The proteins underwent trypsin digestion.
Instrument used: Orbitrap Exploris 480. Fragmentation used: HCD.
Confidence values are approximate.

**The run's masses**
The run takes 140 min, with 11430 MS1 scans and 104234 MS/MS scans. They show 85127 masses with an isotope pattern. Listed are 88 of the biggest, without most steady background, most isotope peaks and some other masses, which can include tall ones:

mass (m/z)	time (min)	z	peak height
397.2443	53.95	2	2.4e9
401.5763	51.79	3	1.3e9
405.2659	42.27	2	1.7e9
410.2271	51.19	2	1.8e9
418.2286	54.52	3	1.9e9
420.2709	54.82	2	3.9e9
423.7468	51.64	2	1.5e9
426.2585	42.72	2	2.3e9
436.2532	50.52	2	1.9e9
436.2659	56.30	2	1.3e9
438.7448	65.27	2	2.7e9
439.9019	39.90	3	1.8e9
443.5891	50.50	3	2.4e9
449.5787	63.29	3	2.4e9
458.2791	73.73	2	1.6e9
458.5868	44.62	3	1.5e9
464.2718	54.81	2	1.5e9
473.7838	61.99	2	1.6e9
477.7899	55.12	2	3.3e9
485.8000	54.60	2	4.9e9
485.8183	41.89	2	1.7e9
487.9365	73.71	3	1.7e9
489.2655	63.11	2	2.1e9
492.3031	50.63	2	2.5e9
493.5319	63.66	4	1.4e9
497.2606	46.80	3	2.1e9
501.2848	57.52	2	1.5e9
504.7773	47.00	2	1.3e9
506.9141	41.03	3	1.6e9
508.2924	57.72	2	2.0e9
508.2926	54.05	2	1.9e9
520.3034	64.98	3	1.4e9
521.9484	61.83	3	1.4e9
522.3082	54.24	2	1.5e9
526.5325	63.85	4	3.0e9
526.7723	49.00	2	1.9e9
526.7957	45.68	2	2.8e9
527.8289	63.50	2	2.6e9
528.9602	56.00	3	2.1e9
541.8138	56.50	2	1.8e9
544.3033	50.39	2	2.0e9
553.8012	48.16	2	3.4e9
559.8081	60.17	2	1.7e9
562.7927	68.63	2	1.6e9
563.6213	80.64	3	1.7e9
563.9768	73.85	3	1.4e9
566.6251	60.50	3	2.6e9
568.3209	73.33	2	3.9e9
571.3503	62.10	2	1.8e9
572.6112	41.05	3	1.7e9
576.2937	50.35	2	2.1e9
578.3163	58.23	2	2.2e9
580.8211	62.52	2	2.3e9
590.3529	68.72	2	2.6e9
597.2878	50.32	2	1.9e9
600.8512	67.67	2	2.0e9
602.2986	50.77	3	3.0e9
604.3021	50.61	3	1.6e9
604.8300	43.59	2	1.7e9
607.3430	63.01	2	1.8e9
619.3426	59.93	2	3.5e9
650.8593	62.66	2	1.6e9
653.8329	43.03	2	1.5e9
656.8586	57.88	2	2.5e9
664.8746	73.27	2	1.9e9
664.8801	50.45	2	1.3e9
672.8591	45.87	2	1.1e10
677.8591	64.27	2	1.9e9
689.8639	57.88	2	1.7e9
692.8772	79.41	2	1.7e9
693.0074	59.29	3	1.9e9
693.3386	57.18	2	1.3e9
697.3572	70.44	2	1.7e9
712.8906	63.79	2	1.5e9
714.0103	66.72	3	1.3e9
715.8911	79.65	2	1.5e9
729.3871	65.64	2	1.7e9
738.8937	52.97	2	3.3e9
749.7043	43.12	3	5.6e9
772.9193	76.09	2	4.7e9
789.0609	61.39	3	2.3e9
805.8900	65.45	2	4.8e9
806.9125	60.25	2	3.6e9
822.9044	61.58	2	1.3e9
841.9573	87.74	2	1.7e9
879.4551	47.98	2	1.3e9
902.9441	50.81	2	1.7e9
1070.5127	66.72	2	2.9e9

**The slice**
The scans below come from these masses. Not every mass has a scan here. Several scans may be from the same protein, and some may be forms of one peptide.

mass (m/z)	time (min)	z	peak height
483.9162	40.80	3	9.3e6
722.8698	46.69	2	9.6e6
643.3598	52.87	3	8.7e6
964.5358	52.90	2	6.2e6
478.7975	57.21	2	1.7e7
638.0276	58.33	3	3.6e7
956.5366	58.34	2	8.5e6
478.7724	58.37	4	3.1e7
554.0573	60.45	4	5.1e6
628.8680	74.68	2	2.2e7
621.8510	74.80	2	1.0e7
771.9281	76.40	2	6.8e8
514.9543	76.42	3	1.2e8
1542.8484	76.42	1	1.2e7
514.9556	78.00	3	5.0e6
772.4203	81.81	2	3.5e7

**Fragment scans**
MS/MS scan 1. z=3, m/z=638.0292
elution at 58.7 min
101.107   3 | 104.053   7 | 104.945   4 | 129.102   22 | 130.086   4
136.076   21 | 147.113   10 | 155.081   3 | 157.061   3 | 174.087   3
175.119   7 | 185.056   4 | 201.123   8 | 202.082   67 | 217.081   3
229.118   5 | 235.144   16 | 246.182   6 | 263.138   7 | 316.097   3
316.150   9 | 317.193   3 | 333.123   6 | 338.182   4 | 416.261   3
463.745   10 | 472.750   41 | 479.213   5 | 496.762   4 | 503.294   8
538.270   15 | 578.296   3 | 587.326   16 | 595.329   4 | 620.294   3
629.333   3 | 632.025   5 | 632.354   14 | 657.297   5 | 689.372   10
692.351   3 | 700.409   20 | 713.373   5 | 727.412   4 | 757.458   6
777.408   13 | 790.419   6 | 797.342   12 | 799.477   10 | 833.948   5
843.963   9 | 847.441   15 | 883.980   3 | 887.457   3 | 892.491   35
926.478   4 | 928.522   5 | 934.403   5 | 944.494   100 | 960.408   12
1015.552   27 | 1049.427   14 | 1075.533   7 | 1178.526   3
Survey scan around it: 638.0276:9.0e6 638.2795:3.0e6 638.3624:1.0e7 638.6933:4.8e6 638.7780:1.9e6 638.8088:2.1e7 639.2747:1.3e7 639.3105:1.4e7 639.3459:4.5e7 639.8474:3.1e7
Marked peaks: 147.113 y1 | 246.182 y2 | 757.458 y8 | 843.963 y16 2+ | 892.491 y17 2+ | 595.329 y17 3+ | 713.373 b13 2+ | 777.408 b15 2+ | 833.948 b16 2+ | 129.102 y1-H2O | 130.086 y1-NH3 | 883.980 y17-NH3 2+ | 101.107 a1 | 632.025 p-H2O 3+ | 632.354 p-NH3 3+ | 104.053 imm. M
Leading candidate: KPGMTREELIGVNAGIVK
Certainty: highly likely, 90%
Another precursor seems to contribute: SNMPGTWSVAAR/2 at m/z 638.81, with 175.119 y1 | 202.082 b2 | 317.193 y3 | 333.123 b3 | 416.261 y4 | 503.294 y5 | 689.372 y6 | 790.419 y7 | 847.441 y8 | 944.494 y9 | 1075.533 y10

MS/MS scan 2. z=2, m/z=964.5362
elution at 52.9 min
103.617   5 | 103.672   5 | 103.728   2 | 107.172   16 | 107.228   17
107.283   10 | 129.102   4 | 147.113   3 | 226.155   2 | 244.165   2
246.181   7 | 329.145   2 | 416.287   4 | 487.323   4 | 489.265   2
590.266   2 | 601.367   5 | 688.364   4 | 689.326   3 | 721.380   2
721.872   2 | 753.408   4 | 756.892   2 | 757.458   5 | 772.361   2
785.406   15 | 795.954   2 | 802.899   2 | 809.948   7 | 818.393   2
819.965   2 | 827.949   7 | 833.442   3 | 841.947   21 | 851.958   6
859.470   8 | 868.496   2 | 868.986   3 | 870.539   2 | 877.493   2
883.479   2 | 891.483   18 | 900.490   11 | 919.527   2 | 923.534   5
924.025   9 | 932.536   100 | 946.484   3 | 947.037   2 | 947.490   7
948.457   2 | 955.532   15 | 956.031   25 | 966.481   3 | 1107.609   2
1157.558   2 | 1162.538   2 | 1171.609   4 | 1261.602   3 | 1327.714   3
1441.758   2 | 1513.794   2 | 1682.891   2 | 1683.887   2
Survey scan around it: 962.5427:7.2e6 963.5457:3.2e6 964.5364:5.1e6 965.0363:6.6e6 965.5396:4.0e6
Against scan 1, this peptide measures about 15.99 Da heavier. The peaks in common include that scan's y1, y2 and y8. Moved by the same mass, divided by the ion's charge: scan 1's b13 2+ to 721.380, b15 2+ to 785.406, b16 2+ to 841.947, y16 2+ to 851.958, y17 2+ to 900.490.
Marked peaks: 147.113 y1 | 246.181 y2 | 416.287 y4 | 487.323 y5 | 601.367 y6 | 757.458 y8 | 870.539 y9 | 851.958 y16 2+ | 900.490 y17 2+ | 226.155 b2 | 1171.609 b10 | 1327.714 b12 | 1441.758 b13 | 721.380 b13 2+ | 756.892 b14 2+ | 785.406 b15 2+ | 1682.891 b16 | 841.947 b16 2+ | 891.483 b17 2+ | 129.102 y1-H2O | 819.965 y16-CH4SO 2+ | 1107.609 b10-CH4SO | 833.442 b16-NH3 2+ | 932.536 p-CH4SO 2+ | 955.532 p-H2O 2+ | 956.031 p-NH3 2+ | 1683.887 b16 isotope
Leading candidate: KPGM(ox)TREELIGVNAGIVK
Certainty: almost certain, 99%

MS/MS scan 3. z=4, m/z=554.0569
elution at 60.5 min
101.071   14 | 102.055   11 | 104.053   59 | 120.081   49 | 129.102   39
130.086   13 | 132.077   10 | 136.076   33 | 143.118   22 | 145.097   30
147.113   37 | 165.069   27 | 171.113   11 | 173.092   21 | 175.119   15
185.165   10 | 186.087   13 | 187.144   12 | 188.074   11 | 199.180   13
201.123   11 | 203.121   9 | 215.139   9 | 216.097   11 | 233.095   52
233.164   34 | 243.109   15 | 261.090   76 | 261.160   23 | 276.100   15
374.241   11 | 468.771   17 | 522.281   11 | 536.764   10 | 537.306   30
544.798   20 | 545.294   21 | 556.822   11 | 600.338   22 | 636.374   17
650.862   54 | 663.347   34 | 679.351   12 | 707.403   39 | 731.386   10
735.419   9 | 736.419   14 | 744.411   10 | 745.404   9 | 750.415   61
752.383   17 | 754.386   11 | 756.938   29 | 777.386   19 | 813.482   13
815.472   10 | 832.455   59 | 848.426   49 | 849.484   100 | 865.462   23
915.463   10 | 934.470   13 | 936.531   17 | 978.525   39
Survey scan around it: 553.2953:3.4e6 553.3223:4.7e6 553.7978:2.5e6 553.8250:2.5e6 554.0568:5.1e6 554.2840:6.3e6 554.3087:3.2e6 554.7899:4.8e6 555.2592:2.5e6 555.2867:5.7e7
Marked peaks: 175.119 y1 | 556.822 y10 2+ | 600.338 y11 2+ | 650.862 y12 2+ | 707.403 y13 2+ | 756.938 y14 2+ | 813.482 y15 2+ | 173.092 b2 | 145.097 a2 | 104.053 imm. M
Leading candidate: TANSDVIVITSGIPRKPGMTR
Certainty: highly likely, 90%

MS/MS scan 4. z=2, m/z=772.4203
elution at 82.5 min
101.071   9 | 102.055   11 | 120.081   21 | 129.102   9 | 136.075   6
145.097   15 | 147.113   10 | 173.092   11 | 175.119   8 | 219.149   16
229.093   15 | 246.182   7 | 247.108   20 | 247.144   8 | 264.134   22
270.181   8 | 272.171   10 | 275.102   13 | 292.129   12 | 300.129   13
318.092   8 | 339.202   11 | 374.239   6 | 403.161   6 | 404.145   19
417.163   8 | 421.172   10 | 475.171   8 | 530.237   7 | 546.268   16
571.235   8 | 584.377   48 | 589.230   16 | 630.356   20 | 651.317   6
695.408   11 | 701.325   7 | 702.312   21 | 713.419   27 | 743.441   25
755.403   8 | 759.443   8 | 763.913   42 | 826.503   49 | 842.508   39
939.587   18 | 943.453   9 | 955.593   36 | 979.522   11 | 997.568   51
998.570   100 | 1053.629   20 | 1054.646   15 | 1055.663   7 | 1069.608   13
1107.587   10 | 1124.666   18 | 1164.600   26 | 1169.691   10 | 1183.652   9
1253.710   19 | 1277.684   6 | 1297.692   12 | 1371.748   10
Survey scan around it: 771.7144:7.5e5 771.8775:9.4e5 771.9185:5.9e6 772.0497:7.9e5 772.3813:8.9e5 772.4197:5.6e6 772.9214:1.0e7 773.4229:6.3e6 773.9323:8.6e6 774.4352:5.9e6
Marked peaks: 175.119 y1 | 272.171 y2 | 630.356 y6 | 743.441 y7 | 842.508 y8 | 955.593 y9 | 1169.691 y11 | 1371.748 y13 | 173.092 b2 | 571.235 b6-H2O | 145.097 a2 | 763.913 p-NH3 2+ | 318.092 internal-N(deam)SD | 417.163 internal-N(deam)SDV
Leading candidate: TAN(deam)SDVIVITSGIPR
Certainty: almost certain, 98%

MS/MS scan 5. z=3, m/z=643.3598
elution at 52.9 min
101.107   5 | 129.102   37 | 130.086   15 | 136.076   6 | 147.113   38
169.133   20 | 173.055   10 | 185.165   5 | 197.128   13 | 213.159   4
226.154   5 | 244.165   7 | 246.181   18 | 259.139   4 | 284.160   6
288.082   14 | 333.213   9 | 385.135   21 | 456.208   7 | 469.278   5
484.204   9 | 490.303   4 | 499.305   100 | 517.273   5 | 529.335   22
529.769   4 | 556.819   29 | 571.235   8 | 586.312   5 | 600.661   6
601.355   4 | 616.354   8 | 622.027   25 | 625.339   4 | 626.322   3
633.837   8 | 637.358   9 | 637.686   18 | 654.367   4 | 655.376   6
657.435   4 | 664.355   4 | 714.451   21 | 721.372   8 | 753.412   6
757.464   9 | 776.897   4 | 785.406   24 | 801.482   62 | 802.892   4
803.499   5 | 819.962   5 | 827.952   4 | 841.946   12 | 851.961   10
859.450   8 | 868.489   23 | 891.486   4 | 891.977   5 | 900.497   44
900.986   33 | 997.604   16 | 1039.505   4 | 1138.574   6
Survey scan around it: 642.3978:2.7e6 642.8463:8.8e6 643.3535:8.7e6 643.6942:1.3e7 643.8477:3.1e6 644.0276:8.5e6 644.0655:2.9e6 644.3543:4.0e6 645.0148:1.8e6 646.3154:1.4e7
The same neutral mass as scan 2, in a different charge state and at about the same time. Recurring here: that scan's b2, b13 2+, b15 2+, b16 2+, b17 2+, y1, y2 and y16 2+.
Marked peaks: 147.113 y1 | 246.181 y2 | 244.165 y5 2+ | 851.961 y16 2+ | 600.661 y17 3+ | 226.154 b2 | 529.769 b9 2+ | 586.312 b10 2+ | 664.355 b12 2+ | 721.372 b13 2+ | 785.406 b15 2+ | 841.946 b16 2+ | 891.486 b17 2+ | 129.102 y1-H2O | 130.086 y1-NH3 | 819.962 y16-CH4SO 2+ | 891.977 y17-NH3 2+ | 776.897 b15-NH3 2+ | 101.107 a1 | 622.027 p-CH4SO 3+ | 637.358 p-H2O 3+ | 637.686 p-NH3 3+
Leading candidate: KPGM(ox)TREELIGVNAGIVK
Certainty: almost certain, 99%

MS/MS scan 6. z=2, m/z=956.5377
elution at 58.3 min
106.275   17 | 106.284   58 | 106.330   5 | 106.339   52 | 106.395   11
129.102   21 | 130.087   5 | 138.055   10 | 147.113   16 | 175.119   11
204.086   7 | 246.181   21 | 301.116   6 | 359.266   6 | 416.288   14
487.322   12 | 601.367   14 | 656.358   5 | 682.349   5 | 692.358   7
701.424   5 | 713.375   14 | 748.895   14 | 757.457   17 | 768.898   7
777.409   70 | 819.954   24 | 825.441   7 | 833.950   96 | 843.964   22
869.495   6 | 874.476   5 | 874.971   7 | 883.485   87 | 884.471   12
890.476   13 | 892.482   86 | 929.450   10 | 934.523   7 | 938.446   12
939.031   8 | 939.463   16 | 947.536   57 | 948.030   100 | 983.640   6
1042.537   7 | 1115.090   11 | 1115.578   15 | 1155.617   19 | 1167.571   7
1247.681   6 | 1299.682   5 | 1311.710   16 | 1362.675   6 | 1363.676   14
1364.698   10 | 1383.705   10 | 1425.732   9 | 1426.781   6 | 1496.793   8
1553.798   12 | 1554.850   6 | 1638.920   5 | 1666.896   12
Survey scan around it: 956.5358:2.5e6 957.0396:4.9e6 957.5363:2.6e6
Same neutral mass as scan 1, in a different charge state and at about the same time. The peaks in common include that scan's b13 2+, b15 2+, b16 2+, y1, y2, y8, y16 2+ and y17 2+.
Marked peaks: 147.113 y1 | 246.181 y2 | 359.266 y3 | 416.288 y4 | 487.322 y5 | 601.367 y6 | 757.457 y8 | 843.964 y16 2+ | 892.482 y17 2+ | 929.450 b8 | 1042.537 b9 | 1155.617 b10 | 1311.710 b12 | 656.358 b12 2+ | 713.375 b13 2+ | 1496.793 b14 | 748.895 b14 2+ | 1553.798 b15 | 777.409 b15 2+ | 1666.896 b16 | 833.950 b16 2+ | 883.485 b17 2+ | 129.102 y1-H2O | 130.087 y1-NH3 | 768.898 b15-NH3 2+ | 825.441 b16-NH3 2+ | 874.476 b17-H2O 2+ | 874.971 b17-NH3 2+ | 947.536 p-H2O 2+ | 948.030 p-NH3 2+
Leading candidate: KPGMTREELIGVNAGIVK
Certainty: almost certain, 99%

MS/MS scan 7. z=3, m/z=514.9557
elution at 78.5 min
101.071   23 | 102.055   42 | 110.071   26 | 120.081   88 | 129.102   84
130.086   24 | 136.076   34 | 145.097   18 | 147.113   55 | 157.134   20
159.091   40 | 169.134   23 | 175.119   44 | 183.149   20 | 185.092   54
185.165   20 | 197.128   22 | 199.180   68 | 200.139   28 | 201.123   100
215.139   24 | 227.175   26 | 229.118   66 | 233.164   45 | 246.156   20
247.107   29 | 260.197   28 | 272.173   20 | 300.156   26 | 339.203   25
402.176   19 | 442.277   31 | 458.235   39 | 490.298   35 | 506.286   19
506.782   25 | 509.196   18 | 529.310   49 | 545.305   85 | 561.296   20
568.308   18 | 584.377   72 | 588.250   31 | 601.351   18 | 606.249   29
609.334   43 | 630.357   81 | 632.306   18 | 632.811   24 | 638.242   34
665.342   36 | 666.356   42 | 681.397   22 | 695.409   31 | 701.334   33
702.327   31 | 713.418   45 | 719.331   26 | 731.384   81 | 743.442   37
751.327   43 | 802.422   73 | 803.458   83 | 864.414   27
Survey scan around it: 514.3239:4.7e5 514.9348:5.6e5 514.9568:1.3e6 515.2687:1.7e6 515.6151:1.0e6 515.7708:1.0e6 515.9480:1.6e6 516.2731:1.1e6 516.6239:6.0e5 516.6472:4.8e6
Relative to scan 4, this peptide measures about 0.98 Da lighter. Recurring here: that scan's y1, y2, y6 and y7.
Marked peaks: 175.119 y1 | 272.173 y2 | 442.277 y4 | 529.310 y5 | 630.357 y6 | 743.442 y7 | 145.097 a2
Leading candidate: TANSDVIVITSGIPR
Certainty: highly likely, 90%
Another precursor seems to contribute: DLAWGLAER/2 at m/z 515.77, with 229.118 b2 | 300.156 b3 | 545.305 y5 | 731.384 y6 | 802.422 y7

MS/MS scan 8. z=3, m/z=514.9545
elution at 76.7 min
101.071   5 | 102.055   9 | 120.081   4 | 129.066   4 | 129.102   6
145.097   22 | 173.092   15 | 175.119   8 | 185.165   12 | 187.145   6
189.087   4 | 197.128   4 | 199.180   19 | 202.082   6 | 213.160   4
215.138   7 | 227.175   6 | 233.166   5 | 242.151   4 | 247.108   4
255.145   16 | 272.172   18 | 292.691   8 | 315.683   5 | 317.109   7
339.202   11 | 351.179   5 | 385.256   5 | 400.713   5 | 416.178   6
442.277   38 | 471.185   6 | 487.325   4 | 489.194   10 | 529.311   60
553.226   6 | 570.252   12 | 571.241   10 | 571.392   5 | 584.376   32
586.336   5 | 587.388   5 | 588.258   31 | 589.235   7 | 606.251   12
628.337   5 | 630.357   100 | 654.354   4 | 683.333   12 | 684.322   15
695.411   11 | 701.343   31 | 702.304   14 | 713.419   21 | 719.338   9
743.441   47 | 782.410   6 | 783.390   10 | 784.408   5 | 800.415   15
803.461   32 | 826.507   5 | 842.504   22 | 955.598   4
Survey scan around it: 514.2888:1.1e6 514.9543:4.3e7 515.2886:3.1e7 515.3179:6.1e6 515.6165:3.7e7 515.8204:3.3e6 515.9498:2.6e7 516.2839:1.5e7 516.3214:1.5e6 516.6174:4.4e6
Same precursor as scan 7, but 2 min earlier. Shared peaks include scan 7's y1, y2, y4, y5, y6 and y7.
Marked peaks: 175.119 y1 | 272.172 y2 | 385.256 y3 | 442.277 y4 | 529.311 y5 | 630.357 y6 | 315.683 y6 2+ | 743.441 y7 | 842.504 y8 | 955.598 y9 | 173.092 b2 | 489.194 b5 | 588.258 b6 | 701.343 b7 | 800.415 b8 | 255.145 y2-NH3 | 471.185 b5-H2O | 570.252 b6-H2O | 571.241 b6-NH3 | 683.333 b7-H2O | 684.322 b7-NH3 | 782.410 b8-H2O | 783.390 b8-NH3 | 145.097 a2 | 185.165 internal-VI-CO | 187.145 internal-IT-CO | 189.087 internal-TS | 197.128 internal-IT-H2O | 202.082 internal-NS | 213.160 internal-VI | 215.138 internal-IT | 317.109 internal-NSD | 416.178 internal-NSDV
Leading candidate: TANSDVIVITSGIPR
Certainty: almost certain, 99%
Another precursor seems to contribute: QYEANIIEPLQVK/3 at m/z 515.62, with 487.325 y4 | 584.376 y5 | 606.251 b5 | 713.419 y6 | 719.338 b6 | 826.507 y7

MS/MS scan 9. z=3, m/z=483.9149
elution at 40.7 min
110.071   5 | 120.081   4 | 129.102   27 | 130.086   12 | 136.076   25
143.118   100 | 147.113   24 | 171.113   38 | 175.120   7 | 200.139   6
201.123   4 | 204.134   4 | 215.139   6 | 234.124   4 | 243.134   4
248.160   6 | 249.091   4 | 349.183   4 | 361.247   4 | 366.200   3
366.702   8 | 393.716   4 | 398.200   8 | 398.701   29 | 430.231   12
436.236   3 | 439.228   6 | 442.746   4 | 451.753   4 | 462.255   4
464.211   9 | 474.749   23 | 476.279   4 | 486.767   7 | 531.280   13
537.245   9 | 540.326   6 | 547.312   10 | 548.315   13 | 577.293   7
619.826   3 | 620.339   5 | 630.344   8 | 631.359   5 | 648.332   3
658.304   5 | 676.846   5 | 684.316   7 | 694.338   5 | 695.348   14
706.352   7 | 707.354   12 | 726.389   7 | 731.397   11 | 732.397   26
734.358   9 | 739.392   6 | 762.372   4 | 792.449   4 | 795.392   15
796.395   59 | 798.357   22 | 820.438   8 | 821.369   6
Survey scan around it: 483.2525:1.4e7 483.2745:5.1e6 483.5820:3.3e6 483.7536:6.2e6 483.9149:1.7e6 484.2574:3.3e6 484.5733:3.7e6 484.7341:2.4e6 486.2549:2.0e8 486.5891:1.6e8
Marked peaks: 175.120 y1 | 349.183 y3 | 464.211 y4 | 577.293 y5 | 648.332 y6 | 762.372 y8 | 540.326 b5
Leading candidate: NRVIGM(ox)GGALDSSR at M+1
Certainty: highly likely, 90%

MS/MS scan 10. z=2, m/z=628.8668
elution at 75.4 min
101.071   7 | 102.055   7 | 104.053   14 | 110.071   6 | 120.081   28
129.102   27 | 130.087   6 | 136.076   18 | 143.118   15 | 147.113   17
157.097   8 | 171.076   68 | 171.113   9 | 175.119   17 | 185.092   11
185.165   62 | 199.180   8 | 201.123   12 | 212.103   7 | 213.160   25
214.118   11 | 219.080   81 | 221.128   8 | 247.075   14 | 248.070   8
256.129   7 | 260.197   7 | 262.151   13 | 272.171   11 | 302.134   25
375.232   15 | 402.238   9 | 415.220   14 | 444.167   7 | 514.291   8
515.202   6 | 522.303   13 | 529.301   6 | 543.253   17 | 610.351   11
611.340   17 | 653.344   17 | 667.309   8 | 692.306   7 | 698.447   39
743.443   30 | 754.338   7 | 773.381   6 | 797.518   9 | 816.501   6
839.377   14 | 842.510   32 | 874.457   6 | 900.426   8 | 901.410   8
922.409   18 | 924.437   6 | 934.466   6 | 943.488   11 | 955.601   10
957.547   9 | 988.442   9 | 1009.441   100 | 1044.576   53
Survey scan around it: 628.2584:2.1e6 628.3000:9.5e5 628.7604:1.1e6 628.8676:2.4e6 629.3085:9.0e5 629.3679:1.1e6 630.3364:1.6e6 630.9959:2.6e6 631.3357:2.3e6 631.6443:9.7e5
Marked peaks: 147.113 y1 | 698.447 y6 | 797.518 y7 | 957.547 y8 | 1044.576 y9 | 213.160 b2 | 129.102 y1-H2O | 130.087 y1-NH3 | 185.165 a2 | 102.055 imm. E
Leading candidate: VISC(cam)VPLIVEK
Certainty: highly likely, 90%

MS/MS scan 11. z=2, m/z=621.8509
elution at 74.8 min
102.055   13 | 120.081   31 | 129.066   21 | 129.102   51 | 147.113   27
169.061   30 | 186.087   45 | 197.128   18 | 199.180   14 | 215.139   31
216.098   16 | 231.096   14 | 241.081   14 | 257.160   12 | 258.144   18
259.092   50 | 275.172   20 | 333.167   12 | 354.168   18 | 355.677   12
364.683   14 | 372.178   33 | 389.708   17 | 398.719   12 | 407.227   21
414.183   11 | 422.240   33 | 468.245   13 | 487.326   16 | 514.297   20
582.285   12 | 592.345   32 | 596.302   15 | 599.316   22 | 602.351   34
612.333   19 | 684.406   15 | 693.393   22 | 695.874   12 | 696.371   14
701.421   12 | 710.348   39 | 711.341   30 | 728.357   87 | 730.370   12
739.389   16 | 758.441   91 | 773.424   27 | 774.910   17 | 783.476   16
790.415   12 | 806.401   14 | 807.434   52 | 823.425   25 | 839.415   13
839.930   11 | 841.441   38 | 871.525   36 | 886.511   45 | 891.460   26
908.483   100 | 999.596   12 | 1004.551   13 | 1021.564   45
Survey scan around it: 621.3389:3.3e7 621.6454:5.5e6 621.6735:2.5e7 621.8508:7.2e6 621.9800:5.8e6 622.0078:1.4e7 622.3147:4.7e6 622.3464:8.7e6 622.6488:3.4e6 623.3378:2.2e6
Marked peaks: 147.113 y1 | 487.326 y5 | 602.351 y6 | 701.421 y7 | 758.441 y8 | 871.525 y9 | 259.092 b2 | 372.178 b3 | 129.102 y1-H2O | 241.081 b2-H2O | 354.168 b3-H2O | 102.055 a1 | 231.096 a2
Leading candidate: EELIGVN(deam)AGIVK
Certainty: almost certain, 99%

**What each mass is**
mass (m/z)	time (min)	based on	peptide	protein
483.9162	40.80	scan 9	NRVIGM(ox)GGALDSSR at M+1	mdh
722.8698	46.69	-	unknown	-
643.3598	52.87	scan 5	KPGM(ox)TREELIGVNAGIVK	mdh
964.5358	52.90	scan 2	KPGM(ox)TREELIGVNAGIVK	mdh
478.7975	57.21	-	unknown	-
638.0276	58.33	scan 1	KPGMTREELIGVNAGIVK	mdh
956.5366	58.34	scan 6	KPGMTREELIGVNAGIVK	mdh
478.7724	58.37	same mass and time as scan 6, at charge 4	KPGMTREELIGVNAGIVK	mdh
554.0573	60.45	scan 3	TANSDVIVITSGIPRKPGMTR	mdh
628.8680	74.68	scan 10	VISC(cam)VPLIVEK	Long-chain fatty acid--CoA ligase (A0AB37MFP0)
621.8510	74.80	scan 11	EELIGVN(deam)AGIVK	mdh
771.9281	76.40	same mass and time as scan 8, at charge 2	TANSDVIVITSGIPR	mdh
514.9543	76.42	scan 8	TANSDVIVITSGIPR	mdh
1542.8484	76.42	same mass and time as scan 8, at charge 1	TANSDVIVITSGIPR	mdh
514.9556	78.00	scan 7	TANSDVIVITSGIPR	mdh
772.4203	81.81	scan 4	TAN(deam)SDVIVITSGIPR	mdh

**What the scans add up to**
- Scans 1, 2, 3, 4, 5, 6, 7, 8, 9 and 11: 5 peptides of Malate dehydrogenase (mdh, A0A412NWD7, Bacteroides intestinalis). These scans cover residues 69-101 and 139-152 of its 313 residues.